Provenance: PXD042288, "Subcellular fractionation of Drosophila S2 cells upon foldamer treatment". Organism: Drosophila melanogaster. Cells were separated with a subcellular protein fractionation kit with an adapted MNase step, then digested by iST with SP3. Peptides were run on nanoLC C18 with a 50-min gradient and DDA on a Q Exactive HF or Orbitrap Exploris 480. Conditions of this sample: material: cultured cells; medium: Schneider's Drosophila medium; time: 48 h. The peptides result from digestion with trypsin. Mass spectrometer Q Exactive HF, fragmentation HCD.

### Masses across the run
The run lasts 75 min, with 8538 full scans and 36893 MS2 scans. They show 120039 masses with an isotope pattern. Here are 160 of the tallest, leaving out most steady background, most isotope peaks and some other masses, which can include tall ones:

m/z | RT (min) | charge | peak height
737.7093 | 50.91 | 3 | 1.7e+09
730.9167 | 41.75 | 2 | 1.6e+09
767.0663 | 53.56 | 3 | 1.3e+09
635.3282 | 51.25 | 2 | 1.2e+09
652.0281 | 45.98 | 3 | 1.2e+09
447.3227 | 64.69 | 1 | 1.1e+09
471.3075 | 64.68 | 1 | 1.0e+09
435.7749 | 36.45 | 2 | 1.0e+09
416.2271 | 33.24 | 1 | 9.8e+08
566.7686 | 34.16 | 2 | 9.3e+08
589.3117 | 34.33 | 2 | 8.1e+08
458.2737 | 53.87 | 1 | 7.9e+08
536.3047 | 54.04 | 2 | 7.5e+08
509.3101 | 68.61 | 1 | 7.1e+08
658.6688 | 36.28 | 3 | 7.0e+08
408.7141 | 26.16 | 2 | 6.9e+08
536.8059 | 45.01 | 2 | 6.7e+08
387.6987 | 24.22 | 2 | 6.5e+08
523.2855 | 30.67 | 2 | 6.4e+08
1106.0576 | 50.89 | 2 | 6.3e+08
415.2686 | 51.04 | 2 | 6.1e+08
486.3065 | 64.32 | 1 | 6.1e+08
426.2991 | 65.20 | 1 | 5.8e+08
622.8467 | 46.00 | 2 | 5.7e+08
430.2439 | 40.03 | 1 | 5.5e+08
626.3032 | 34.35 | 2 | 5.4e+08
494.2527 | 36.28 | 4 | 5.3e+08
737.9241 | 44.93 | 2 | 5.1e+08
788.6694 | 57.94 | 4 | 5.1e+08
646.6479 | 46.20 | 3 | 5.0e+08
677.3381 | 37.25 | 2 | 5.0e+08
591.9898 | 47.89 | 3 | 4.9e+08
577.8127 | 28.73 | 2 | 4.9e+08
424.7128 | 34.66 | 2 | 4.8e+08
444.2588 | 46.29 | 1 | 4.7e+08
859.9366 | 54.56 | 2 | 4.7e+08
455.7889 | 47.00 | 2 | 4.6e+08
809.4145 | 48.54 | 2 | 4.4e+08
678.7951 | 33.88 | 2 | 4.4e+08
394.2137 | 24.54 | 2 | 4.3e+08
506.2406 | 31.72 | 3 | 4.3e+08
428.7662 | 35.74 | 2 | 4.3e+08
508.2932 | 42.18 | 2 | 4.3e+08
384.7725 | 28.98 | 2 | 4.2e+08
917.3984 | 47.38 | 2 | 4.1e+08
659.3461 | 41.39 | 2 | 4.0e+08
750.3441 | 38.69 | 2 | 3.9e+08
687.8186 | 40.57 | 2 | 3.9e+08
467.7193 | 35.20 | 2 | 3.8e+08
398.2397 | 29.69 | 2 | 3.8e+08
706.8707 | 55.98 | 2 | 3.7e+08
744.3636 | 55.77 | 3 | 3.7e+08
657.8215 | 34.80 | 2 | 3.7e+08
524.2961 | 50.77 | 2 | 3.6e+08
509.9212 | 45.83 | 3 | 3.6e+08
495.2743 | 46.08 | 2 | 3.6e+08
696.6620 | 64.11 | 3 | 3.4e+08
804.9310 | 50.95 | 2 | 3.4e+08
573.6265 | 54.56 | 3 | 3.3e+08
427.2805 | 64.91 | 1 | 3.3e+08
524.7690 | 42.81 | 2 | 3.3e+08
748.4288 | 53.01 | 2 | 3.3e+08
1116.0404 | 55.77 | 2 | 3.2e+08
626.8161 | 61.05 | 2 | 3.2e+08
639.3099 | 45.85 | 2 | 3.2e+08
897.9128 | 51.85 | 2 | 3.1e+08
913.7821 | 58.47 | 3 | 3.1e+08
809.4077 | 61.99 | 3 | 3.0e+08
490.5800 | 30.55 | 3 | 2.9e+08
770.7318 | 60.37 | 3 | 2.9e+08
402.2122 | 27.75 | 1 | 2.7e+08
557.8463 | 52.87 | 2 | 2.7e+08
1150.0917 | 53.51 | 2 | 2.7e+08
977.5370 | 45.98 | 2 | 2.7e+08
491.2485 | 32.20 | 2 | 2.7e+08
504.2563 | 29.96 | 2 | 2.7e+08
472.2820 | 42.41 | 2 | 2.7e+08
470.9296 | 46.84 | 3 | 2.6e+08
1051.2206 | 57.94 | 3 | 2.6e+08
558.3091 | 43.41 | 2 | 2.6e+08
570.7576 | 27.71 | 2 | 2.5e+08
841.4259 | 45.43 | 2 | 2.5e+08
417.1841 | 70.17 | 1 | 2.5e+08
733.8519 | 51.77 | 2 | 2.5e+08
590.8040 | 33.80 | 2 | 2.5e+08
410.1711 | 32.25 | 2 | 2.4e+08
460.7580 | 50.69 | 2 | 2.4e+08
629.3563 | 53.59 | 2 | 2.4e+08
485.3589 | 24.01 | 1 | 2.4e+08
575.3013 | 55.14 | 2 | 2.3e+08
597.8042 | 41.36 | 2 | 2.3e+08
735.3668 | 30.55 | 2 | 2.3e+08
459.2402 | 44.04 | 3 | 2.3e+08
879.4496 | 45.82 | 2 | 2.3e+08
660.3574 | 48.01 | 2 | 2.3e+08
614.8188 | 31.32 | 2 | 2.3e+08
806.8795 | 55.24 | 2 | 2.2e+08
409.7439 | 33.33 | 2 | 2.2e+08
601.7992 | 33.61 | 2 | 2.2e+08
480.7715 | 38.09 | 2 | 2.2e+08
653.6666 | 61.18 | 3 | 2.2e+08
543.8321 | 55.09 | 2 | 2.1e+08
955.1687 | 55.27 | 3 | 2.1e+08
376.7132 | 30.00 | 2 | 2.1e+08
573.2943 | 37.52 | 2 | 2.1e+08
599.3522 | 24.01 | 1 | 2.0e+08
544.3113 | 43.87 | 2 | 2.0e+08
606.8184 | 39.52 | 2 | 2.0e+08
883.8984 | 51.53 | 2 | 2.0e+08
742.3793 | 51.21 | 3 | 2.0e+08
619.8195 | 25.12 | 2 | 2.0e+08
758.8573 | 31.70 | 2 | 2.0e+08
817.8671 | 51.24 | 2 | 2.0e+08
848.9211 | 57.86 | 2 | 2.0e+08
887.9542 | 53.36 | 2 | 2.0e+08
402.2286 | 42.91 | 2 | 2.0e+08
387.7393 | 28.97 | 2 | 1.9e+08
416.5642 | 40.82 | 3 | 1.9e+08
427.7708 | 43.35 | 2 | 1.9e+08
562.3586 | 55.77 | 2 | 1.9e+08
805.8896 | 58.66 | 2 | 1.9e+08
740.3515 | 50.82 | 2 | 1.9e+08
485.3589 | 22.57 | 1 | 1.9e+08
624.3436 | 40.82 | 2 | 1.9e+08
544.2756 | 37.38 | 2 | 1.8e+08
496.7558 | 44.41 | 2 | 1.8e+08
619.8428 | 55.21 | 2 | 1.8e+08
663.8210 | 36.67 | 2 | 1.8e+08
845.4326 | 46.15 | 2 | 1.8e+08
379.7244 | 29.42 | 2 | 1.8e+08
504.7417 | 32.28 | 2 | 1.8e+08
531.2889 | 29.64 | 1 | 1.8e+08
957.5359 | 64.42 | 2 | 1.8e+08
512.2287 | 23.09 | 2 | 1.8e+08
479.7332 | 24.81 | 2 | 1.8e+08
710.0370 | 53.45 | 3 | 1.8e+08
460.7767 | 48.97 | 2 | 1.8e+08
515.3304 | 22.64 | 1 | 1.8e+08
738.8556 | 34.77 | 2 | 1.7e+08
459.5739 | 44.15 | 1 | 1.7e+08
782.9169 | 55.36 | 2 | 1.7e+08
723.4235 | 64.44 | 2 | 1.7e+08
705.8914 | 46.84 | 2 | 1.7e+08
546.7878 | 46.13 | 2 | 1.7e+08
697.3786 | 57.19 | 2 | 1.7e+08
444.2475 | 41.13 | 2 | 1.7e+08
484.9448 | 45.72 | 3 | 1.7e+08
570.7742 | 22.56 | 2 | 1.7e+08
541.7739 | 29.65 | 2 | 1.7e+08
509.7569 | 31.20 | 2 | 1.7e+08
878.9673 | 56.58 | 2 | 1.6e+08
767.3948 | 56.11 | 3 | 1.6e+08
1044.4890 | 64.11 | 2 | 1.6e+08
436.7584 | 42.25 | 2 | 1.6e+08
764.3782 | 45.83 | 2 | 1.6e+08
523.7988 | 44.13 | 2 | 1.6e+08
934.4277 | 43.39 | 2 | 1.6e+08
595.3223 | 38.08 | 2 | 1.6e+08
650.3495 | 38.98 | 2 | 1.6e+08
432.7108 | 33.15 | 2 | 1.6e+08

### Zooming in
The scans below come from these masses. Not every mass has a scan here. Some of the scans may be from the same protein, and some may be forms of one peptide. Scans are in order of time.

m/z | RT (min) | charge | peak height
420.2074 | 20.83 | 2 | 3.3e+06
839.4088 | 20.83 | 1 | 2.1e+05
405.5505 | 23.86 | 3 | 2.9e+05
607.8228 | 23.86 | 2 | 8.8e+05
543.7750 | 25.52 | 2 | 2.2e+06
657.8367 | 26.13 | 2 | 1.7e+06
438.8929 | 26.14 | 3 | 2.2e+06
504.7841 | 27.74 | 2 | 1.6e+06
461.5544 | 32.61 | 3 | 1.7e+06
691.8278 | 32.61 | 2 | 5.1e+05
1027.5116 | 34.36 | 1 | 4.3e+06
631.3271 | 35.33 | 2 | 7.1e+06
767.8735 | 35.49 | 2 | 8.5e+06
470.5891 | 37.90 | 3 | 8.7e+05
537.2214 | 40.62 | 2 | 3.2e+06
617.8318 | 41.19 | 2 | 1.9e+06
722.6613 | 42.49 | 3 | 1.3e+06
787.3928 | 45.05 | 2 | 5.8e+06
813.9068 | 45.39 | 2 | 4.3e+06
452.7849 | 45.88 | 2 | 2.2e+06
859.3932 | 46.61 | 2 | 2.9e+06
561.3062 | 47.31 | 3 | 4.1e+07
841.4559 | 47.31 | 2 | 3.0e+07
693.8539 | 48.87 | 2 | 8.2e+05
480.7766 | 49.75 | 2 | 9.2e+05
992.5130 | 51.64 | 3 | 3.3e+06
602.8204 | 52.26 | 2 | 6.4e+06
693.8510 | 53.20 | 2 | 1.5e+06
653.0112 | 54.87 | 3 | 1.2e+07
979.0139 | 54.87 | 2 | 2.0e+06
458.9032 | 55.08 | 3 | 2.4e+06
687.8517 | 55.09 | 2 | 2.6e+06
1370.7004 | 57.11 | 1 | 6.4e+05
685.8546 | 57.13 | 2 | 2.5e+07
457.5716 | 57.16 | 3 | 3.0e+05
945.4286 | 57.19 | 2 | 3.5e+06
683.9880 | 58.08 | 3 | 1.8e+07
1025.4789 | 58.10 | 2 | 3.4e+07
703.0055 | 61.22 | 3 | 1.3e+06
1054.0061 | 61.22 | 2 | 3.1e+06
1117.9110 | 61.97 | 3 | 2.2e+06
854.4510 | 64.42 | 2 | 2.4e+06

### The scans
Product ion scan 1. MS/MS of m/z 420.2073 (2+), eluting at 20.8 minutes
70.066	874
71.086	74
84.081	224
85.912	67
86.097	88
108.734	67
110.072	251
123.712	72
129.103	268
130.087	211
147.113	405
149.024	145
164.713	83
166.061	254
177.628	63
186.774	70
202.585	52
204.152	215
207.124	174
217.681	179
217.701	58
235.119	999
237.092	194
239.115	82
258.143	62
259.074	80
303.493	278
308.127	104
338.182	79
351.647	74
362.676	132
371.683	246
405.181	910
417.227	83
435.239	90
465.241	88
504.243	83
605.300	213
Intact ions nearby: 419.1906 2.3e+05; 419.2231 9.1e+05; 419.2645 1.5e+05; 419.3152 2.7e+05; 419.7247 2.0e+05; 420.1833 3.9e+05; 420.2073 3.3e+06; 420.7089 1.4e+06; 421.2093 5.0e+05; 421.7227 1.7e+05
Annotated peaks: 147.113 y1; 308.127 y2; 405.181 y3; 504.243 y4; 605.300 y5; 371.683 y6^2; 235.119 b2; 435.239 b4; 129.103 y1-18; 130.087 y1-17; 362.676 y6-18^2; 417.227 b4-18; 207.124 a2; 239.115 int(HT); 259.074 int(PC[+58.0055]); 338.182 int(HTV); 70.066 Imm-P; 84.081 Imm-K-17; 110.072 Imm-H
What it could be: {"PHTVPC[+58.0055]K": 0.90}

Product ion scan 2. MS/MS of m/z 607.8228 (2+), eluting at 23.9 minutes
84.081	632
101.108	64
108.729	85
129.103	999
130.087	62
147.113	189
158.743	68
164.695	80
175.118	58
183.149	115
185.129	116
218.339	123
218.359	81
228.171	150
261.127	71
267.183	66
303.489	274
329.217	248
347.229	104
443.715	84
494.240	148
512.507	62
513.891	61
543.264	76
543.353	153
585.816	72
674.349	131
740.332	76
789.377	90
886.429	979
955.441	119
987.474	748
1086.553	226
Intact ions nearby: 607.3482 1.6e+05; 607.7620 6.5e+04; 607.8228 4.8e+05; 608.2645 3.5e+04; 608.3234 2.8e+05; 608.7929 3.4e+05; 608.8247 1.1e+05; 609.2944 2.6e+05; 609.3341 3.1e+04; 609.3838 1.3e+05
Annotated peaks: 147.113 y1; 674.349 y6; 789.377 y7; 886.429 y8; 443.715 y8^2; 987.474 y9; 494.240 y9^2; 1086.553 y10; 228.171 b2; 329.217 b3; 955.441 b9; 129.103 y1-18; 130.087 y1-17; 101.108 a1; 84.081 Imm-K-17
What it could be: {"KVTPDENGNIK": 0.99}

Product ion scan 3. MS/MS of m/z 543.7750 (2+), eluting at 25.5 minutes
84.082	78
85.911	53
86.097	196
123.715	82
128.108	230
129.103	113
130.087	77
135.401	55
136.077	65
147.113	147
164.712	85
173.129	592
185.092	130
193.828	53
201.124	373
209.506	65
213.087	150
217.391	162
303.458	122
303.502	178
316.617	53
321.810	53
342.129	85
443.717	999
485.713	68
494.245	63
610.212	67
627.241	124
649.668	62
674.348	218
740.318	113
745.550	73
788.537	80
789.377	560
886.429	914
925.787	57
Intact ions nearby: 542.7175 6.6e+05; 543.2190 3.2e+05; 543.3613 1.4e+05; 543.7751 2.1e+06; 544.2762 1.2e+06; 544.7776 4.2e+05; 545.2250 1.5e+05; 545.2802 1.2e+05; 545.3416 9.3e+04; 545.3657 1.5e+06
Relative to scan 2, the neutral mass is about 128.10 Da lighter. Shared peaks include scan 2's y1, y6, y7, y8, y8^2 and y9^2. Shifted by that mass: that scan's b3 to 201.124 (b2 here).
Annotated peaks: 147.113 y1; 674.348 y6; 789.377 y7; 886.429 y8; 443.717 y8^2; 494.245 y9^2; 201.124 b2; 129.103 y1-18; 130.087 y1-17; 173.129 a2; 185.092 int(PD-28); 213.087 int(PD); 342.129 int(PDE); 627.241 int(PDENGN); 84.082 Imm-K-17; 86.097 Imm-L/I
What it could be: {"VTPDENGNIK": 0.99}

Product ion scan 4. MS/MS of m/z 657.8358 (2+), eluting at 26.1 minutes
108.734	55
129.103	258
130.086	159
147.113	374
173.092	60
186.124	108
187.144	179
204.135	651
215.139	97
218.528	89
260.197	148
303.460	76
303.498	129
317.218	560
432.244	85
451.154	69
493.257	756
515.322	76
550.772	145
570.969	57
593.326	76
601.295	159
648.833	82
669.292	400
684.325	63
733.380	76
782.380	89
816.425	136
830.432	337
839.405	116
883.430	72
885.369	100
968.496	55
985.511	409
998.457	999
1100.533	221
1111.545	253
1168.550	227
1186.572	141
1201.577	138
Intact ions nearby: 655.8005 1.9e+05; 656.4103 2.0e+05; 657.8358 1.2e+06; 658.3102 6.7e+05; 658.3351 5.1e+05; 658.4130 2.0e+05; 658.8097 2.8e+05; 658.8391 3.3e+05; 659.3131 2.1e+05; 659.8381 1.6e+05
Annotated peaks: 147.113 y1; 204.135 y2; 317.218 y3; 432.244 y4; 985.511 y9; 493.257 y9^2; 1100.533 y10; 550.772 y10^2; 1201.577 y11; 601.295 y11^2; 215.139 b2; 883.430 b8; 998.457 b9; 1111.545 b10; 1168.550 b11; 129.103 y1-18; 130.086 y1-17; 186.124 y2-18; 187.144 a2; 648.833 precursor-18^2; 669.292 int(PNRGED)
What it could be: {"ITDPNRGEDIGK": 0.99}

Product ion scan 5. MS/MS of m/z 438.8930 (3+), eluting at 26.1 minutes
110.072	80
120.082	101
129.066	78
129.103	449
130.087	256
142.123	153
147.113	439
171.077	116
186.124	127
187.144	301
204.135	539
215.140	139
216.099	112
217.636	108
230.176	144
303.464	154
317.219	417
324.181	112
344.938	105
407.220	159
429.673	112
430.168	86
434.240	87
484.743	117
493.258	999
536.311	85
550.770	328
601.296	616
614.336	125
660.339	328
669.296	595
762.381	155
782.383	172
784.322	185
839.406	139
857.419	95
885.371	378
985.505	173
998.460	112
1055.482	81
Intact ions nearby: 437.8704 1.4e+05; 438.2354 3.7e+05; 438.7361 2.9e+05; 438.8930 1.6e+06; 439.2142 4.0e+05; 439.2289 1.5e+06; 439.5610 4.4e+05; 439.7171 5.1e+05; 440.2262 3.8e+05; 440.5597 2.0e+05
The same neutral mass as scan 4, in a different charge state and at about the same time. Shared peaks include that scan's b9, y1, y2, y3, y9, y9^2, y10^2 and y11^2.
Annotated peaks: 147.113 y1; 204.135 y2; 317.219 y3; 985.505 y9; 493.258 y9^2; 550.770 y10^2; 601.296 y11^2; 215.140 b2; 998.460 b9; 129.103 y1-18; 130.087 y1-17; 186.124 y2-18; 484.743 y9-17^2; 187.144 a2; 669.296 int(PNRGED)
What it could be: {"ITDPNRGEDIGK": 0.99}

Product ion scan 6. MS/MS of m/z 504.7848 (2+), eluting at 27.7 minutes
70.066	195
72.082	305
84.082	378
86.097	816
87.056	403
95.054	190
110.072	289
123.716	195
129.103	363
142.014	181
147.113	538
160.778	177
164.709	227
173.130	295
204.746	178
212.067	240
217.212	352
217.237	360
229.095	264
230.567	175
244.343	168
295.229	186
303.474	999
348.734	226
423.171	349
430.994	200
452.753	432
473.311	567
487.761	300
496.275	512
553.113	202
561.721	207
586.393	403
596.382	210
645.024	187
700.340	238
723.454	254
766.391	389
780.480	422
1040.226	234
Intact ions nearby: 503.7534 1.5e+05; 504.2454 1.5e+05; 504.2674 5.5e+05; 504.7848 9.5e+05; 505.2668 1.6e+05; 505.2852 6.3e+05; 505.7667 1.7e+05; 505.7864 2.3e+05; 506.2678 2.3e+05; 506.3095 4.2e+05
Annotated peaks: 147.113 y1; 473.311 y5; 586.393 y6; 723.454 y7; 780.480 y8; 229.095 b2; 423.171 b4; 129.103 y1-18; 212.067 b2-17; 87.056 a1; 496.275 precursor-17^2; 72.082 Imm-V; 84.082 Imm-K-17; 86.097 Imm-L/I; 110.072 Imm-H
What it could be: {"NNGHIGLGVK": 0.99}

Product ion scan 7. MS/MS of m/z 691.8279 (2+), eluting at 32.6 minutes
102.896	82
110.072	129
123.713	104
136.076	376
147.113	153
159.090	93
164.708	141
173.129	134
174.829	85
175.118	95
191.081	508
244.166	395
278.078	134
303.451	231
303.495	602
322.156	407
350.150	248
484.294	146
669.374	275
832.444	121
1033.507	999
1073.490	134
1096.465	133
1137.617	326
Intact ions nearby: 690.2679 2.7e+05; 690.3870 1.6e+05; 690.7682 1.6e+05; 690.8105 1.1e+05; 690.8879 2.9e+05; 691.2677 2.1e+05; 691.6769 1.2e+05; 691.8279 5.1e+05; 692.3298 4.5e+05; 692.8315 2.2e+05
Annotated peaks: 147.113 y1; 484.294 y4; 669.374 y6; 832.444 y7; 1033.507 y9; 350.150 b2; 322.156 a2; 110.072 Imm-H; 136.076 Imm-Y; 159.090 Imm-W
What it could be: {"YWSNYGQSHLK": 0.99}

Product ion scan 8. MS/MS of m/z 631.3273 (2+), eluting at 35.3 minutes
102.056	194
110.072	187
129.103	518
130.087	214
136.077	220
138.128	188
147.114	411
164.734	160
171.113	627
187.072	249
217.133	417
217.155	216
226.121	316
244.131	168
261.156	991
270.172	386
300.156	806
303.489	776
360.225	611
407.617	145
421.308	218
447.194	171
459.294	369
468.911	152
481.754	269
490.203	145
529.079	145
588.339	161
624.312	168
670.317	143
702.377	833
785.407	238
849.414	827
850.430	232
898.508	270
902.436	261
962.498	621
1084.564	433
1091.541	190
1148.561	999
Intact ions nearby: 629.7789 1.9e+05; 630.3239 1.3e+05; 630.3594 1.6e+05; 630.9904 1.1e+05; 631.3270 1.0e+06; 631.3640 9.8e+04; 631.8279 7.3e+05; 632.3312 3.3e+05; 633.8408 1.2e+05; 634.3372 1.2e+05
Annotated peaks: 147.114 y1; 261.156 y2; 360.225 y3; 459.294 y4; 588.339 y5; 702.377 y6; 849.414 y7; 962.498 y8; 481.754 y8^2; 1091.541 y9; 1148.561 y10; 171.113 b2; 300.156 b3; 902.436 b8; 129.103 y1-18; 130.087 y1-17; 244.131 y2-17; 1084.564 y10-64; 187.072 int(GE); 447.194 int(GELM[Oxidation]); 102.056 Imm-E
What it could be: {"IGELM[Oxidation]NEVVNK": 0.99}

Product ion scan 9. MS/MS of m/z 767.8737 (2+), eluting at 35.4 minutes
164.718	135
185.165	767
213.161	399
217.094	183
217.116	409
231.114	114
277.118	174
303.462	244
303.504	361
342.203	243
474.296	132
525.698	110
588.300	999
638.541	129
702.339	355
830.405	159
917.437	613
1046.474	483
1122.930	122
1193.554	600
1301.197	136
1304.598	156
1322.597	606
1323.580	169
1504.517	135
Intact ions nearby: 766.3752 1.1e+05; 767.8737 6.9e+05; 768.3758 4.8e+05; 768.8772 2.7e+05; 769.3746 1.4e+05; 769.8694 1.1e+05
Annotated peaks: 588.300 y6; 702.339 y7; 830.405 y8; 917.437 y9; 1046.474 y10; 1193.554 y11; 1322.597 y12; 213.161 b2; 342.203 b3; 217.116 y2-17; 185.165 a2; 277.118 int(EF)
What it could be: {"IVEFESQNPGEASK": 0.99}

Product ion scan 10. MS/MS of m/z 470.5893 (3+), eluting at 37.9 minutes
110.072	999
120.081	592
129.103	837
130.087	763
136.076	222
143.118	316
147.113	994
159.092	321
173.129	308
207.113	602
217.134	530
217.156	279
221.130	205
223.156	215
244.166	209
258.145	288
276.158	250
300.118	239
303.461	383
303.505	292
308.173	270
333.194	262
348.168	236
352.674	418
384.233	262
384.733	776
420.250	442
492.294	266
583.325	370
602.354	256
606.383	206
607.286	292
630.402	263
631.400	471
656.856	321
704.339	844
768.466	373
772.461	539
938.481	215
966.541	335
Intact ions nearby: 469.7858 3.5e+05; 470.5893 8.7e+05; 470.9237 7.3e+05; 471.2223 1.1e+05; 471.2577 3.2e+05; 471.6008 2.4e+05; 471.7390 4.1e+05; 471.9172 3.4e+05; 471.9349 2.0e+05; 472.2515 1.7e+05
Annotated peaks: 147.113 y1; 276.158 y2; 602.354 y5; 772.461 y7; 966.541 y9; 583.325 y11^2; 656.856 y12^2; 348.168 b7^2; 129.103 y1-18; 130.087 y1-17; 258.145 y2-18; 217.134 a2; 308.173 int(HGL); 110.072 Imm-H; 120.081 Imm-F
What it could be: {"PFAQGHGLLNVEK": 0.99}

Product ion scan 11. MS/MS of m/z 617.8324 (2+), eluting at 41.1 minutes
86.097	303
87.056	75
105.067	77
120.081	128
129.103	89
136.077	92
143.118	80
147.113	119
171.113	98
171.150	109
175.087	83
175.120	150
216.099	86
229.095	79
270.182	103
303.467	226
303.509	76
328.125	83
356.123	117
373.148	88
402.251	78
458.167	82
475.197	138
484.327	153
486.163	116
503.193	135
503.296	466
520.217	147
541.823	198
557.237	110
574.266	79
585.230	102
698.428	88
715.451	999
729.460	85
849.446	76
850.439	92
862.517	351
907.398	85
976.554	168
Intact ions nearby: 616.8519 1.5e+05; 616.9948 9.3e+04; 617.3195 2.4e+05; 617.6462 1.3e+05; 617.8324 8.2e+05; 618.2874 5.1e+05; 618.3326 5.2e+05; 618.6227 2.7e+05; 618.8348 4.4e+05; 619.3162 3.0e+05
Annotated peaks: 175.120 y1; 402.251 y3; 503.296 y4; 715.451 y6; 862.517 y7; 976.554 y8; 373.148 b4; 520.217 b5; 698.428 y6-17; 356.123 b4-17; 503.193 b5-17; 229.095 int(NN); 86.097 Imm-L/I; 87.056 Imm-N; 120.081 Imm-F
What it could be: {"SGNNFVITVQR": 0.99}

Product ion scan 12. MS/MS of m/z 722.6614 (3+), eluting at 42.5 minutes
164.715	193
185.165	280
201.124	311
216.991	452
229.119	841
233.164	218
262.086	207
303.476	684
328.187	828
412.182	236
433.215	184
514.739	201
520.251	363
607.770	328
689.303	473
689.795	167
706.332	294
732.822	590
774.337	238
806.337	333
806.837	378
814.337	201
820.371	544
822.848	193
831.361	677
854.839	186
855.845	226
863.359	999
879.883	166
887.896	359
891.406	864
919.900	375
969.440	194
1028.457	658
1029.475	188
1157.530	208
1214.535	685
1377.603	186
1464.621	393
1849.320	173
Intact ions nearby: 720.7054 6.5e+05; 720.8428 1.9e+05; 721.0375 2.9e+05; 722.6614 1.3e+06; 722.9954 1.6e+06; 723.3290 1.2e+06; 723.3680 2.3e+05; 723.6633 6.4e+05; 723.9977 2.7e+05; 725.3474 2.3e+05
Annotated peaks: 433.215 y4; 520.251 y5; 706.332 y6; 820.371 y7; 891.406 y8; 1028.457 y9; 514.739 y9^2; 1157.530 y10; 1214.535 y11; 607.770 y11^2; 1377.603 y12; 689.303 y12^2; 1464.621 y13; 732.822 y13^2; 806.337 y14^2; 863.359 y15^2; 919.900 y16^2; 969.440 y17^2; 229.119 b2; 328.187 b3; 774.337 y14-64^2; 831.361 y15-64^2; 854.839 y15-17^2; 887.896 y16-64^2; 201.124 a2; 262.086 int(NM[Oxidation]); 806.837 y14^2 M+1
What it could be: {"IDVINM[Oxidation]SYGEHANWSNSGR": 0.99}

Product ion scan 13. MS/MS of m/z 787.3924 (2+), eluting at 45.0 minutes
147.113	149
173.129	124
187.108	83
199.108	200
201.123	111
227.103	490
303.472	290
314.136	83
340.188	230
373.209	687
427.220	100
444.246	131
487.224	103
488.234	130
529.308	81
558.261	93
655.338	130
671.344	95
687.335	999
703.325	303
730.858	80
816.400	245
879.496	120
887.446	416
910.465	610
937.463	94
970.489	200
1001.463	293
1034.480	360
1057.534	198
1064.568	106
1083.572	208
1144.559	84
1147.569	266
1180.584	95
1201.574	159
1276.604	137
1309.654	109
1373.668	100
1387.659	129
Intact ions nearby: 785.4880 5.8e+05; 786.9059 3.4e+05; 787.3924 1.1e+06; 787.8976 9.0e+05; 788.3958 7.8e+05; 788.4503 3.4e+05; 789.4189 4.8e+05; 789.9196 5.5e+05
Annotated peaks: 147.113 y1; 373.209 y3; 488.234 y4; 703.325 y6; 816.400 y7; 887.446 y8; 1034.480 y9; 1147.569 y10; 1276.604 y11; 1373.668 y12; 730.858 y13^2; 201.123 b2; 427.220 b4; 687.335 b6; 1201.574 b11; 970.489 y9-64; 1083.572 y10-64; 1309.654 y12-64; 173.129 a2; 199.108 int(PE-28); 227.103 int(PE); 314.136 int(SPE); 340.188 int(PEL); 487.224 int(PELM[Oxidation]); 558.261 int(PELM[Oxidation]A); 671.344 int(PELM[Oxidation]AL)
What it could be: {"LSPELM[Oxidation]ALNTDPEK": 0.99}

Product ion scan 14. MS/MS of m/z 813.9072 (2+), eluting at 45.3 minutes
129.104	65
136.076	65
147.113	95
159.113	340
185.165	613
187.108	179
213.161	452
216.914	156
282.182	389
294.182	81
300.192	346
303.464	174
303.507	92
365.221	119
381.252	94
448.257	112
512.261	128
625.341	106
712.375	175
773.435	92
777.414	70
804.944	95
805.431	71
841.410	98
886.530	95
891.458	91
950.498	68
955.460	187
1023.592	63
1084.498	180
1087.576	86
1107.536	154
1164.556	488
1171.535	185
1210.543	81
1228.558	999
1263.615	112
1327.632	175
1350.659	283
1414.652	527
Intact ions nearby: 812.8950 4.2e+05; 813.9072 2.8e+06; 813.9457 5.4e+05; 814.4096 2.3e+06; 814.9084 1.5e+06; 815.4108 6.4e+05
Annotated peaks: 147.113 y1; 294.182 y2; 365.221 y3; 512.261 y4; 625.341 y5; 712.375 y6; 841.410 y7; 955.460 y8; 1084.498 y9; 1171.535 y10; 1228.558 y11; 1327.632 y12; 1414.652 y13; 213.161 b2; 300.192 b3; 129.104 y1-18; 448.257 y4-64; 777.414 y7-64; 891.458 y8-64; 1107.536 y10-64; 1164.556 y11-64; 1210.543 y11-18; 1350.659 y13-64; 282.182 b3-18; 381.252 b4-18; 185.165 a2; 159.113 int(VS-28); 187.108 int(VS)
What it could be: {"IVSVGSENESIM[Oxidation]AFK": 0.99}

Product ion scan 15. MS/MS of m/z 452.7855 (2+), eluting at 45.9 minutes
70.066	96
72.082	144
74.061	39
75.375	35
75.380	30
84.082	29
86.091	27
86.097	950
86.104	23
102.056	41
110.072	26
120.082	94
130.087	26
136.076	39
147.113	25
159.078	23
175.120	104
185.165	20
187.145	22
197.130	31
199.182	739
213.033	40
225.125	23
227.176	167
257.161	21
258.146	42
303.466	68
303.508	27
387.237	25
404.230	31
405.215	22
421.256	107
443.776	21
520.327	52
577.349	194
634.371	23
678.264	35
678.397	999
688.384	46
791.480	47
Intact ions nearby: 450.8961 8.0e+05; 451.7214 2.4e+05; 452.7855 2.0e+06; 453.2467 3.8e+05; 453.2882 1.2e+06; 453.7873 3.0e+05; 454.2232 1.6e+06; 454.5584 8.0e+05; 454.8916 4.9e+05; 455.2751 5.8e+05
Annotated peaks: 175.120 y1; 421.256 y3; 520.327 y4; 577.349 y5; 678.397 y6; 791.480 y7; 227.176 b2; 257.161 y2-17; 404.230 y3-17; 387.237 y7-18^2; 199.182 a2; 443.776 precursor-18^2; 159.078 int(TG); 258.146 int(TGV); 405.215 int(TGVF); 72.082 Imm-V; 74.061 Imm-T; 86.097 Imm-L/I; 120.082 Imm-F
What it could be: {"LITGVFVR": 0.99}

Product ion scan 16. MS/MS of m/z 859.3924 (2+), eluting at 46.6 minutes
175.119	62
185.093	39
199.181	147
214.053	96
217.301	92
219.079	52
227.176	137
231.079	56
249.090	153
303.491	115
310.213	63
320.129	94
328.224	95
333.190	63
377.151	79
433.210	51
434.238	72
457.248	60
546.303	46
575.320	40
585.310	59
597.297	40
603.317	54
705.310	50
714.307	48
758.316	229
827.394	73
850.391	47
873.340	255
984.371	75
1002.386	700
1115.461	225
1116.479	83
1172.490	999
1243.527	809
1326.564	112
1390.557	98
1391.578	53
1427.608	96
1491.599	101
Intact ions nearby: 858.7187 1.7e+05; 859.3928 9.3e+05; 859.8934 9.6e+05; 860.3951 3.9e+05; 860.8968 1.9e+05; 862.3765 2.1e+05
Annotated peaks: 175.119 y1; 333.190 y3; 434.238 y4; 597.297 y5; 758.316 y6; 873.340 y7; 1002.386 y8; 1115.461 y9; 1172.490 y10; 1243.527 y11; 1390.557 y12; 1491.599 y13; 227.176 b2; 328.224 b3; 546.303 b5; 603.317 b6; 984.371 y8-18; 1326.564 y12-64; 1427.608 y13-64; 310.213 b3-18; 457.248 b4-18; 585.310 b6-18; 199.181 a2; 575.320 a6; 827.394 precursor-64^2; 850.391 precursor-18^2; 219.079 int(M[+15.9949]A); 231.079 int(TM[+15.9949]-18); 249.090 int(TM[+15.9949]); 320.129 int(TM[+15.9949]A); 377.151 int(TM[+15.9949]AG); 433.210 int(LTM[+15.9949]A)
What it could be: {"LLTM[+15.9949]AGIEDC[+58.0055]YTSAR": 0.90}

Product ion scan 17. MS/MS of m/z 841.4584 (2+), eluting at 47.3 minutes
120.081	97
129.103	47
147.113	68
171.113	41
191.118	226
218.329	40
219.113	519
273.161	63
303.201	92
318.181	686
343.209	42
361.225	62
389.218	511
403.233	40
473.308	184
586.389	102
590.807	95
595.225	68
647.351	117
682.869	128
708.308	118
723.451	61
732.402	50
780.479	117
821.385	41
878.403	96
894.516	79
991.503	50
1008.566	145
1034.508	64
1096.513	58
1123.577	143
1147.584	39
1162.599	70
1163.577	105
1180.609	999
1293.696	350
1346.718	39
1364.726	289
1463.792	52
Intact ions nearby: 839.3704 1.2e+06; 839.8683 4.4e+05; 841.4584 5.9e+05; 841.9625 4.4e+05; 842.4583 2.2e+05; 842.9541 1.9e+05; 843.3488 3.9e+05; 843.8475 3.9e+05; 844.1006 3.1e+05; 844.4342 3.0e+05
Against scan 6, the neutral mass is about 673.35 Da heavier. The peaks in common include scan 6's y1, y5, y6, y7 and y8. Shifted by that mass: that scan's b4 to 1096.513 (b11 here).
Annotated peaks: 147.113 y1; 303.201 y3; 473.308 y5; 586.389 y6; 723.451 y7; 780.479 y8; 894.516 y9; 1008.566 y10; 1123.577 y11; 1180.609 y12; 590.807 y12^2; 1293.696 y13; 647.351 y13^2; 1364.726 y14; 682.869 y14^2; 1463.792 y15; 732.402 y15^2; 219.113 b2; 318.181 b3; 389.218 b4; 1096.513 b11; 129.103 y1-18; 1162.599 y12-18; 1163.577 y12-17; 1346.718 y14-18; 191.118 a2; 361.225 a4; 171.113 int(VA); 120.081 Imm-F
What it could be: {"AFVAIGDNNGHIGLGVK": 0.99}

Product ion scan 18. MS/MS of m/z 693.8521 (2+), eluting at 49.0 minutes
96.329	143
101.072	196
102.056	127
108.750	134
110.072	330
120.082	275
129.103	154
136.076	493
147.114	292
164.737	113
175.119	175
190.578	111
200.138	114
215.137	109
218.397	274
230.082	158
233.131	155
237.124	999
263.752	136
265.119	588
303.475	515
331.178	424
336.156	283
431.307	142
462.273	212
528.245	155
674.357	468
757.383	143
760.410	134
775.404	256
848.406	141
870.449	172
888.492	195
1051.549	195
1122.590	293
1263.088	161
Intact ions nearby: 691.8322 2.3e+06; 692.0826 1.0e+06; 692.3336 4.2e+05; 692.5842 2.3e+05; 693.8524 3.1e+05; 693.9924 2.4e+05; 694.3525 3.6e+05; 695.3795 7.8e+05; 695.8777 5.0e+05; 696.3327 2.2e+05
Annotated peaks: 147.114 y1; 462.273 y3; 674.357 y5; 775.404 y6; 888.492 y7; 1051.549 y8; 1122.590 y9; 265.119 b2; 336.156 b3; 129.103 y1-18; 331.178 y2-18; 757.383 y6-18; 237.124 a2; 528.245 int(PDLW[Oxidation]); 136.076 Imm-Y
What it could be: {"TYAYLTPDLW[Oxidation]K": 0.75, "something unlisted": 0.25}

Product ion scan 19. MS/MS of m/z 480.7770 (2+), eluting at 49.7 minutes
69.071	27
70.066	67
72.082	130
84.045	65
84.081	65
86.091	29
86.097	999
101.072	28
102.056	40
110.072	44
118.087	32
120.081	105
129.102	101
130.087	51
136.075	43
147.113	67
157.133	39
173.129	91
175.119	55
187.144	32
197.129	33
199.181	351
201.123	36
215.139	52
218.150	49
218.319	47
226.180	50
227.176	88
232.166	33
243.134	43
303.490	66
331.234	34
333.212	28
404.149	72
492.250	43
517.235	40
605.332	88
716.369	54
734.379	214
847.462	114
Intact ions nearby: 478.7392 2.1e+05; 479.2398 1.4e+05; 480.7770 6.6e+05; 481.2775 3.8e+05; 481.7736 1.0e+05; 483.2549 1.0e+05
Annotated peaks: 147.113 y1; 218.150 y2; 331.234 y3; 492.250 y4; 605.332 y5; 734.379 y6; 847.462 y7; 227.176 b2; 129.102 y1-18; 130.087 y1-17; 201.123 y2-17; 716.369 y6-18; 199.181 a2; 215.139 int(LE-28); 243.134 int(LE); 404.149 int(ELC[+58.0055]); 517.235 int(LELC[+58.0055]); 84.045 Imm-E-18; 84.081 Imm-K-17; 86.097 Imm-L/I; 102.056 Imm-E
What it could be: {"ILELC[+58.0055]IAK": 0.90}

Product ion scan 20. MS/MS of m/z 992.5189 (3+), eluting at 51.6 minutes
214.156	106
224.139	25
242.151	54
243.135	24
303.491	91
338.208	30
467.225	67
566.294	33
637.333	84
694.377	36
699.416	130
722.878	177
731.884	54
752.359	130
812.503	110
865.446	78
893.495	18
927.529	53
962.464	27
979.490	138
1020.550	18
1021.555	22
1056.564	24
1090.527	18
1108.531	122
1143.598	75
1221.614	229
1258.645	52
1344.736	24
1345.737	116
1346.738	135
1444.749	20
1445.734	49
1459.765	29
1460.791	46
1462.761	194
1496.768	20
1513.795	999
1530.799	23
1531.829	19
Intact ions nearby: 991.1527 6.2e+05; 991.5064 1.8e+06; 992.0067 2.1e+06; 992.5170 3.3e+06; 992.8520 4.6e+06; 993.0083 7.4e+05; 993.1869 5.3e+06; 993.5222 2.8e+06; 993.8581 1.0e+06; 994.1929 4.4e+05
Annotated peaks: no assignments
What it could be: no peptide assigned

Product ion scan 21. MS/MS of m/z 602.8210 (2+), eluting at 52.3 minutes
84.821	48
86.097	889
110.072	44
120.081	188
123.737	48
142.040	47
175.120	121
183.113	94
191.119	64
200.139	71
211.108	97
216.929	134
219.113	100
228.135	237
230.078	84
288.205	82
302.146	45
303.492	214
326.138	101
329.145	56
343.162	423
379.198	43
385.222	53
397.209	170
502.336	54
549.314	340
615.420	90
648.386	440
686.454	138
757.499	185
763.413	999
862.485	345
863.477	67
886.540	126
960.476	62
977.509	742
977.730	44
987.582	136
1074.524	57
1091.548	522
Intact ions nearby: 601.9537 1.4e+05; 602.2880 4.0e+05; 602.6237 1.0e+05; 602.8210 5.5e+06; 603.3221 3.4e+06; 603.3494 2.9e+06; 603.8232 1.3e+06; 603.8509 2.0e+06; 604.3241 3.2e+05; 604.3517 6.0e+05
Annotated peaks: 175.120 y1; 288.205 y2; 549.314 y4; 648.386 y5; 763.413 y6; 862.485 y7; 977.509 y8; 1091.548 y9; 228.135 b2; 343.162 b3; 385.222 y3-17; 960.476 y8-17; 1074.524 y9-17; 211.108 b2-17; 326.138 b3-17; 200.139 a2; 230.078 int(ND); 329.145 int(NDV); 86.097 Imm-L/I; 120.081 Imm-F
What it could be: {"INDVDVFNLR": 0.99}
Apparently also in the isolation window: FATEAAITILR (2+, m/z 603.35): 219.113 b2; 502.336 y4; 615.420 y5; 757.499 y7; 886.540 y8; 987.582 y9

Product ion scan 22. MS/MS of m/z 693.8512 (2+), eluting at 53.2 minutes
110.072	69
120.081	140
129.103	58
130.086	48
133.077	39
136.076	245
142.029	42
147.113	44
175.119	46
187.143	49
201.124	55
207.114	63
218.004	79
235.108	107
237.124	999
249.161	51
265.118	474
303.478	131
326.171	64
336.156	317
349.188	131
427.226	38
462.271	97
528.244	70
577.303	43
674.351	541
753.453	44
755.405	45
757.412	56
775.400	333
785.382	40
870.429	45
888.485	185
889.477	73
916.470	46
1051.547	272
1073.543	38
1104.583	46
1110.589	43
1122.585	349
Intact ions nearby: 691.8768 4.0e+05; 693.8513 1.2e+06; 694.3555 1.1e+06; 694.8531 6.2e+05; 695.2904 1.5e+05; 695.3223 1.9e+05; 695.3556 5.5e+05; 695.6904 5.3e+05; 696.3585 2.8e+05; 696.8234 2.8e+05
Annotated peaks: 147.113 y1; 349.188 y2; 462.271 y3; 577.303 y4; 674.351 y5; 775.400 y6; 888.485 y7; 1051.547 y8; 1122.585 y9; 265.118 b2; 336.156 b3; 129.103 y1-18; 130.086 y1-17; 1104.583 y9-18; 237.124 a2; 207.114 int(YA-28); 235.108 int(YA); 326.171 int(PDL); 528.244 int(PDLW[Oxidation]); 136.076 Imm-Y
What it could be: {"TYAYLTPDLW[Oxidation]K": 0.90}

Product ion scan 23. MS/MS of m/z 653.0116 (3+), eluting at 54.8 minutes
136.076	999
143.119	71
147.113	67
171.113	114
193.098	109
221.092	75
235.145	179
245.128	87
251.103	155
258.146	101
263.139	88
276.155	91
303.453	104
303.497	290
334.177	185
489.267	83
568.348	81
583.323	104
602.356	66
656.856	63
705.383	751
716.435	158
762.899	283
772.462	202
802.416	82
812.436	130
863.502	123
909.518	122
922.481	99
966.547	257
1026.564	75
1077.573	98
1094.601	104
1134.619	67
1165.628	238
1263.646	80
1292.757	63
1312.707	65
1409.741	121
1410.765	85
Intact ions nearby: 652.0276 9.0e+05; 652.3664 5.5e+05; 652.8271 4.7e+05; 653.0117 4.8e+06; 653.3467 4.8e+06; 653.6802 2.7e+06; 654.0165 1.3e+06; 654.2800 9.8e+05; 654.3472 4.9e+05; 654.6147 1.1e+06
Against scan 10, the neutral mass is about 547.27 Da heavier. Shared peaks include scan 10's y1, y2, y5, y7, y9, y11^2 and y12^2.
Annotated peaks: 147.113 y1; 276.155 y2; 489.267 y4; 602.356 y5; 772.462 y7; 909.518 y8; 966.547 y9; 1094.601 y10; 1165.628 y11; 583.323 y11^2; 1312.707 y12; 656.856 y12^2; 705.383 y13^2; 762.899 y14^2; 812.436 y15^2; 922.481 y17^2; 171.113 b2; 334.177 b3; 258.146 y2-18; 1077.573 y10-17; 143.119 a2; 193.098 int(GY-28); 221.092 int(GY); 235.145 int(YV-28); 245.128 int(PF); 263.139 int(YV); 136.076 Imm-Y
What it could be: {"LGYVDPFAQGHGLLNVEK": 0.99}

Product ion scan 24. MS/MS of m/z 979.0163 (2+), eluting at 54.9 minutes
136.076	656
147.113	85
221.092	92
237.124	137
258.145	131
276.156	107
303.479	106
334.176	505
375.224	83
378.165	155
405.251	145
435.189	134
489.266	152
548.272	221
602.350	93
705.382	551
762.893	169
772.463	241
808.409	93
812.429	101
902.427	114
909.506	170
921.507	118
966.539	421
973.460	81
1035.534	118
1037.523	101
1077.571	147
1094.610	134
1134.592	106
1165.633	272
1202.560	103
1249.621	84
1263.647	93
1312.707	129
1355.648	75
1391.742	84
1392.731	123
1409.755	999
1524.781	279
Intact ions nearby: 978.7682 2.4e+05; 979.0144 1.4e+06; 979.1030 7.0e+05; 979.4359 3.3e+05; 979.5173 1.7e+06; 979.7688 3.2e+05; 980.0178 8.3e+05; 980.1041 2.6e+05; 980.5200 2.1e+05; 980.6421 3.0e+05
Same neutral mass as scan 23, at another charge and at about the same time. Recurring here: that scan's y7, y8, y9, y11, y12, y13^2, y14^2 and y15^2.
Annotated peaks: 147.113 y1; 276.156 y2; 375.224 y3; 489.266 y4; 602.350 y5; 772.463 y7; 909.506 y8; 966.539 y9; 1165.633 y11; 1312.707 y12; 1409.755 y13; 705.382 y13^2; 1524.781 y14; 762.893 y14^2; 812.429 y15^2; 334.176 b3; 548.272 b5; 258.145 y2-18; 1077.571 y10-17; 1391.742 y13-18; 1392.731 y13-17; 221.092 int(GY); 378.165 int(YVD); 435.189 int(GYVD); 136.076 Imm-Y
What it could be: {"LGYVDPFAQGHGLLNVEK": 0.99}

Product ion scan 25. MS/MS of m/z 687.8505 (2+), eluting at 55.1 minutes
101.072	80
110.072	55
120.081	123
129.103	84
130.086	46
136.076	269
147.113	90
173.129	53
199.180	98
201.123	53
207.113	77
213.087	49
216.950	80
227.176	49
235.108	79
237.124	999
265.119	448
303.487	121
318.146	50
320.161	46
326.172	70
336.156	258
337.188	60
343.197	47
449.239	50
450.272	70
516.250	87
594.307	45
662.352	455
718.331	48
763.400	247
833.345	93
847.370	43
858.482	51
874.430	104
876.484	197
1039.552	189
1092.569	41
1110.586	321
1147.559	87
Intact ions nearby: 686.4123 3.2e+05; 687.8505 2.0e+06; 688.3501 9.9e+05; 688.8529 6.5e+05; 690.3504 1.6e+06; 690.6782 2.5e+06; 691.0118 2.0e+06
Relative to scan 22, the neutral mass is about 12.00 Da lighter. Shared peaks include that scan's b2, b3 and y1. Shifted by that mass: scan 22's y2 to 337.188, y3 to 450.272, y5 to 662.352, y6 to 763.400, y7 to 876.484.
Annotated peaks: 147.113 y1; 337.188 y2; 450.272 y3; 662.352 y5; 763.400 y6; 876.484 y7; 1039.552 y8; 1110.586 y9; 265.119 b2; 336.156 b3; 129.103 y1-18; 130.086 y1-17; 320.161 y2-17; 1092.569 y9-18; 318.146 b3-18; 237.124 a2; 207.113 int(YA-28); 213.087 int(PD); 235.108 int(YA); 326.172 int(PDL); 449.239 int(AYLT); 516.250 int(PDLW[Trp->Kynurenin]); 136.076 Imm-Y
What it could be: {"TYAYLTPDLW[Trp->Kynurenin]K": 0.90}

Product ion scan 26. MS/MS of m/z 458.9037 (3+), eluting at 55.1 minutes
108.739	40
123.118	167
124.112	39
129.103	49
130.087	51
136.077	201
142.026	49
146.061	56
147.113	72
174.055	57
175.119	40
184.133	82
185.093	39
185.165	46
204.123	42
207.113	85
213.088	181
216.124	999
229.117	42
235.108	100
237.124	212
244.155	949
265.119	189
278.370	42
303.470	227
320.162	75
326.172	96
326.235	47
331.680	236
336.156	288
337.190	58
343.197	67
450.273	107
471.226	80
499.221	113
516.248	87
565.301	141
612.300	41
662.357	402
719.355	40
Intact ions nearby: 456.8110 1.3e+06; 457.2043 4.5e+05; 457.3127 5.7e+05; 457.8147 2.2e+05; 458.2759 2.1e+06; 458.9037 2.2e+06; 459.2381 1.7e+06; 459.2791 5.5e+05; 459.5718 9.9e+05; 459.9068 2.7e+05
Same neutral mass as scan 25, at another charge and at about the same time. Shared peaks include that scan's b2, b3, y1, y2, y3 and y5.
Annotated peaks: 147.113 y1; 337.190 y2; 450.273 y3; 565.301 y4; 662.357 y5; 331.680 y5^2; 265.119 b2; 336.156 b3; 499.221 b4; 612.300 b5; 129.103 y1-18; 130.087 y1-17; 320.162 y2-17; 237.124 a2; 471.226 a4; 326.172 int(PDL); 516.248 int(PDLW[Trp->Kynurenin]); 136.077 Imm-Y
What it could be: {"TYAYLTPDLW[Trp->Kynurenin]K": 0.90}

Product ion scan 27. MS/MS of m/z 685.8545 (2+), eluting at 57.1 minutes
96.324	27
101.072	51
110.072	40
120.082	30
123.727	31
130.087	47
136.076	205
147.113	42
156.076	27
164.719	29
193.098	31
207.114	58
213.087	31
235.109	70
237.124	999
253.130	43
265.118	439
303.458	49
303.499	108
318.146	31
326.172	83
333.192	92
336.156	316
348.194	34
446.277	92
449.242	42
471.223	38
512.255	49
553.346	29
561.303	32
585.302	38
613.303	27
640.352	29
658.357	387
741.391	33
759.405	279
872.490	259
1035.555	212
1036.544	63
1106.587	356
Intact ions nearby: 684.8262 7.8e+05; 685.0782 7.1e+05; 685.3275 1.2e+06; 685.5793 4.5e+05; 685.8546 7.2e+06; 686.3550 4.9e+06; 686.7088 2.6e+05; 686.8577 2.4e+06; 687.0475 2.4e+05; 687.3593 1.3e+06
Compared with scan 25, the neutral mass is about 3.99 Da lighter. Recurring here: that scan's b2, b3 and y1. Shifted by that mass: scan 25's y2 to 333.192, y3 to 446.277, y5 to 658.357, y6 to 759.405, y7 to 872.490.
Annotated peaks: 147.113 y1; 333.192 y2; 446.277 y3; 561.303 y4; 658.357 y5; 759.405 y6; 872.490 y7; 1035.555 y8; 1106.587 y9; 265.118 b2; 336.156 b3; 130.087 y1-17; 640.352 y5-18; 741.391 y6-18; 318.146 b3-18; 237.124 a2; 207.114 int(YA-28); 213.087 int(PD); 235.109 int(YA); 326.172 int(PDL); 348.194 int(AYL); 449.242 int(AYLT); 512.255 int(PDLW); 136.076 Imm-Y
What it could be: {"TYAYLTPDLWK": 0.99}

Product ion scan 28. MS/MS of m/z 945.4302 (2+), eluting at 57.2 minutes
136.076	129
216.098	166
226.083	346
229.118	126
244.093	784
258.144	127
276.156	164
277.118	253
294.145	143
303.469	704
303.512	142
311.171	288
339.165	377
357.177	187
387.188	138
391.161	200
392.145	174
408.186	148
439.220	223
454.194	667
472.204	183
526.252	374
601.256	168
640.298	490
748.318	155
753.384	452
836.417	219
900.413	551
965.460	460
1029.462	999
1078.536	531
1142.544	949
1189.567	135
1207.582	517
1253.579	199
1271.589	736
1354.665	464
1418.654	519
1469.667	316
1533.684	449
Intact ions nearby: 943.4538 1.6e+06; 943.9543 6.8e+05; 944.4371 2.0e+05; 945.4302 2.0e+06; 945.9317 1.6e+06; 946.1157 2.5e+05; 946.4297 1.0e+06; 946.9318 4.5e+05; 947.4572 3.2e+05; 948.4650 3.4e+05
Annotated peaks: 276.156 y2; 439.220 y3; 526.252 y4; 640.298 y5; 753.384 y6; 900.413 y7; 1029.462 y8; 1142.544 y9; 1271.589 y10; 1418.654 y11; 1533.684 y12; 244.093 b2; 357.177 b3; 472.204 b4; 748.318 b6; 258.144 y2-18; 836.417 y7-64; 965.460 y8-64; 1207.582 y10-64; 1253.579 y10-18; 1354.665 y11-64; 226.083 b2-18; 339.165 b3-18; 454.194 b4-18; 601.256 b5-18; 216.098 a2; 229.118 int(LD); 277.118 int(FE); 392.145 int(DFE); 136.076 Imm-Y
What it could be: {"ENLDFELEM[Oxidation]LNSYEK": 0.99}

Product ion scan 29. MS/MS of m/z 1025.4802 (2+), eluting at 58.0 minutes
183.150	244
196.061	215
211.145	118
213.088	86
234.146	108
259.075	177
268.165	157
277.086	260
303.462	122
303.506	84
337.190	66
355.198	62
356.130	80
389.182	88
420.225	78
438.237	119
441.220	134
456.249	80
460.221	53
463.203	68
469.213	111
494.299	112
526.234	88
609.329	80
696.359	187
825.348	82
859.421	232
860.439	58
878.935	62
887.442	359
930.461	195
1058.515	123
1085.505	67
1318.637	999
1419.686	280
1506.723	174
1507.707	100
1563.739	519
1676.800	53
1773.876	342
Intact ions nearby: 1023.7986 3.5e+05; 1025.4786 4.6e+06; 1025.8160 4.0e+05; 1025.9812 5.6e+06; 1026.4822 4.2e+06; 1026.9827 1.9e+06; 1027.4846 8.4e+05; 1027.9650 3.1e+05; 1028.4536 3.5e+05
Annotated peaks: 234.146 y2; 494.299 y4; 609.329 y5; 696.359 y6; 859.421 y7; 930.461 y8; 1058.515 y9; 1318.637 y11; 1419.686 y12; 1506.723 y13; 1563.739 y14; 1773.876 y16; 887.442 y16^2; 277.086 b2; 878.935 y16-17^2; 213.088 b2-64; 259.075 b2-18; 356.130 b3-18; 469.213 b4-18; 526.234 b5-18; 183.150 int(PL-28); 211.145 int(PL); 268.165 int(PLG); 355.198 int(PLGS); 389.182 int(PYQ); 456.249 int(PLGST); 460.221 int(PYQA)
What it could be: {"EM[Oxidation]PLGSTPYQAYSDFLSK": 0.99}

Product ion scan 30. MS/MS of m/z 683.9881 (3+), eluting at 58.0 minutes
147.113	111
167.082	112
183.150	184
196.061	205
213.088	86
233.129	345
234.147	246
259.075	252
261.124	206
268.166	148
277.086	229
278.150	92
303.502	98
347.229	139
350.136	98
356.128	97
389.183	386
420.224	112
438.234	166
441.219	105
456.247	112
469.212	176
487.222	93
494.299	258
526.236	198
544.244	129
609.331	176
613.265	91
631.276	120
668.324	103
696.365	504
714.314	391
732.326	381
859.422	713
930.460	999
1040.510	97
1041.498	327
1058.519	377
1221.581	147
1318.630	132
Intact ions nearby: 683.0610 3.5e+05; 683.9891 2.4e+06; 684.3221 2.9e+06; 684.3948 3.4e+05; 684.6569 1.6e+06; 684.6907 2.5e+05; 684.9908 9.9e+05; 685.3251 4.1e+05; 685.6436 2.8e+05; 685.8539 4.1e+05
The same neutral mass as scan 29, at another charge and at about the same time. Shared peaks include scan 29's y2, y4, y5, y6, y7, y8, y9 and y11.
Annotated peaks: 147.113 y1; 234.147 y2; 347.229 y3; 494.299 y4; 609.331 y5; 696.365 y6; 859.422 y7; 930.460 y8; 1058.519 y9; 1221.581 y10; 1318.630 y11; 277.086 b2; 487.222 b4; 544.244 b5; 631.276 b6; 732.326 b7; 1040.510 y9-18; 1041.498 y9-17; 213.088 b2-64; 259.075 b2-18; 356.128 b3-18; 469.212 b4-18; 526.236 b5-18; 613.265 b6-18; 668.324 b7-64; 714.314 b7-18; 233.129 int(PY-28); 261.124 int(PY); 268.166 int(PLG); 350.136 int(SDF); 389.183 int(PYQ); 456.247 int(PLGST)
What it could be: {"EM[Oxidation]PLGSTPYQAYSDFLSK": 0.99}

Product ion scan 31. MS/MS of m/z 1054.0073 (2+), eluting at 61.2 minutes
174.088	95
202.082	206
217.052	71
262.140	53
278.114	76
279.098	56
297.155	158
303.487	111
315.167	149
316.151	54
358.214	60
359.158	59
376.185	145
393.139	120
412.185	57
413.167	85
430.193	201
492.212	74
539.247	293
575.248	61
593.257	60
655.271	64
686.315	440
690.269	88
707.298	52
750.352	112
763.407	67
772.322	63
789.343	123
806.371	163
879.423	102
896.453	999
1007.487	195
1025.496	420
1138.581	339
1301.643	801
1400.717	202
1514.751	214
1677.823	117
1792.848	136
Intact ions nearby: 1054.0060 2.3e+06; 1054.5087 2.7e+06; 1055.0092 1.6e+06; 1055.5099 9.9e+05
Annotated peaks: 262.140 y2; 376.185 y3; 539.247 y4; 686.315 y5; 896.453 y7; 1025.496 y8; 1138.581 y9; 1301.643 y10; 1400.717 y11; 1514.751 y12; 1677.823 y13; 1792.848 y14; 202.082 b2; 315.167 b3; 430.193 b4; 593.257 b5; 707.298 b6; 806.371 b7; 359.158 y3-17; 879.423 y7-17; 1007.487 y8-18; 297.155 b3-18; 412.185 b4-18; 413.167 b4-17; 575.248 b5-18; 690.269 b6-17; 789.343 b7-17; 174.088 a2; 278.114 int(YN); 279.098 int(DY); 316.151 int(SID); 358.214 int(PIF); 393.139 int(DYN); 492.212 int(DYNV); 750.352 int(PIFYND)
What it could be: {"NSIDYNVYIEPIFYNDK": 0.99}

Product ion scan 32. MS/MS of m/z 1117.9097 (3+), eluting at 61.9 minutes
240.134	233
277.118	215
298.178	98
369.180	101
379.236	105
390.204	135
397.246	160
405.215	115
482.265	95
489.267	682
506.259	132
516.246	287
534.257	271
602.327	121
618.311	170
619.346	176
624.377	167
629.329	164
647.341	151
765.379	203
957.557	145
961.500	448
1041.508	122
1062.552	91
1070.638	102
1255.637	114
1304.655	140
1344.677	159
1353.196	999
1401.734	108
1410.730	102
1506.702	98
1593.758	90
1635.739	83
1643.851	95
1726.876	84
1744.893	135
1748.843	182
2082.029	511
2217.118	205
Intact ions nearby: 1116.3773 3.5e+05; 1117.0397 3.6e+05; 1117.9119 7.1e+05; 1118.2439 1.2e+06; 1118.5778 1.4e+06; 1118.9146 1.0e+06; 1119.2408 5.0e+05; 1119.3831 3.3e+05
Annotated peaks: 489.267 y5; 618.311 y6; 765.379 y7; 961.500 y9; 1062.552 y10; 1304.655 y12; 1506.702 y14; 1635.739 y15; 1748.843 y16; 2082.029 y19; 1041.508 y19^2; 1353.196 y25^2; 405.215 b4; 534.257 b5; 647.341 b6; 1344.677 y25-17^2; 240.134 b3-18; 516.246 b5-18; 629.329 b6-18; 506.259 a5; 619.346 a6; 277.118 int(FE); 298.178 int(PVT); 390.204 int(LFE); 397.246 int(PVTV); 624.377 int(PVTVVQ)
What it could be: {"GSLFEIPVTVVQPHVLESDQNTPVFEPASSK": 0.90}

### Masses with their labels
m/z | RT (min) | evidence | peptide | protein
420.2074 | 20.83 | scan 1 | PHTVPC[+58.0055]K | RpS2
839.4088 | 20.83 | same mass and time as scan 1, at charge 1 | PHTVPC[+58.0055]K | RpS2
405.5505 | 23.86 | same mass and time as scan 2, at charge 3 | KVTPDENGNIK | TppII
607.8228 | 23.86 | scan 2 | KVTPDENGNIK | TppII
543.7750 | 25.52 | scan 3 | VTPDENGNIK | TppII
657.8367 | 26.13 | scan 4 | ITDPNRGEDIGK | TppII
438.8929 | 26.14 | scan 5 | ITDPNRGEDIGK | TppII
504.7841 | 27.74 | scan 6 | NNGHIGLGVK | RpS2
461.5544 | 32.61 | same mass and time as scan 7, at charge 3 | YWSNYGQSHLK | TppII
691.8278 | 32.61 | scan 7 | YWSNYGQSHLK | TppII
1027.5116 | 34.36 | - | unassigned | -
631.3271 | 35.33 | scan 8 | IGELM[Oxidation]NEVVNK | TppII
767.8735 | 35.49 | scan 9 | IVEFESQNPGEASK | TppII
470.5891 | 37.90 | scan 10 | PFAQGHGLLNVEK | TppII
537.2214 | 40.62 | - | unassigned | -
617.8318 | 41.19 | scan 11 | SGNNFVITVQR | Zasp52
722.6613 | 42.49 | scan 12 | IDVINM[Oxidation]SYGEHANWSNSGR | TppII
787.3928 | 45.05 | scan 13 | LSPELM[Oxidation]ALNTDPEK | TppII
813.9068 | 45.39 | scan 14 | IVSVGSENESIM[Oxidation]AFK | TppII
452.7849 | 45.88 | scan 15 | LITGVFVR | Zasp52
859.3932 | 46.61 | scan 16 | LLTM[+15.9949]AGIEDC[+58.0055]YTSAR | RpS2
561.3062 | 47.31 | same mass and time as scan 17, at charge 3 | AFVAIGDNNGHIGLGVK | RpS2
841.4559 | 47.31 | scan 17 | AFVAIGDNNGHIGLGVK | RpS2
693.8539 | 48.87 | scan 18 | TYAYLTPDLW[Oxidation]K (uncertain) | RpS2, if the peptide is right
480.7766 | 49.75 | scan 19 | ILELC[+58.0055]IAK | TppII
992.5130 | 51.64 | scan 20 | unassigned | -
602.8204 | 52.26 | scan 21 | INDVDVFNLR | Zasp52
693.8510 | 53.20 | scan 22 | TYAYLTPDLW[Oxidation]K | RpS2
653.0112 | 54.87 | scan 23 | LGYVDPFAQGHGLLNVEK | TppII
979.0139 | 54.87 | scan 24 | LGYVDPFAQGHGLLNVEK | TppII
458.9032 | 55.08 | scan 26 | TYAYLTPDLW[Trp->Kynurenin]K | RpS2
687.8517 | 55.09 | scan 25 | TYAYLTPDLW[Trp->Kynurenin]K | RpS2
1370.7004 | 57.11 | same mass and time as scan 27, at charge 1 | TYAYLTPDLWK | RpS2
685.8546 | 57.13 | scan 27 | TYAYLTPDLWK | RpS2
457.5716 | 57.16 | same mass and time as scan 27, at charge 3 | TYAYLTPDLWK | RpS2
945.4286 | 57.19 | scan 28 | ENLDFELEM[Oxidation]LNSYEK | TppII
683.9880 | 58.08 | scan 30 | EM[Oxidation]PLGSTPYQAYSDFLSK | RpS2
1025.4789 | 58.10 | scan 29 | EM[Oxidation]PLGSTPYQAYSDFLSK | RpS2
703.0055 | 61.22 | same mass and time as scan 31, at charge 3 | NSIDYNVYIEPIFYNDK | TppII
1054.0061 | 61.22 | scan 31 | NSIDYNVYIEPIFYNDK | TppII
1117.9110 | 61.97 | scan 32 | GSLFEIPVTVVQPHVLESDQNTPVFEPASSK | TppII
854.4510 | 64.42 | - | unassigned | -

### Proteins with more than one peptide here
- Scans 1, 6, 16, 17, 22, 25, 26, 27, 29 and 30: 6 peptides of Small ribosomal subunit protein uS5 (RpS2, P31009). These scans cover residues 109-125, 160-166, 196-210 and 230-258 of its 267 residues. Scan 18 may belong here too.
- Scans 2, 3, 4, 5, 7, 8, 9, 10, 12, 13, 14, 19, 23, 24, 28, 31 and 32: 15 peptides of Tripeptidyl-peptidase 2 (TppII, Q9V6K1). These scans cover residues 169-179, 188-201, 246-259, 269-283, 421-450, 589-606, 645-661, 728-758, 790-801, 823-837 and 843-861 of its 1441 residues.
- Scans 11, 15 and 21: 3 peptides of PDZ and LIM domain protein Zasp (Zasp52, A1ZA47). These scans cover residues 58-67, 78-88 and 288-295 of its 2194 residues.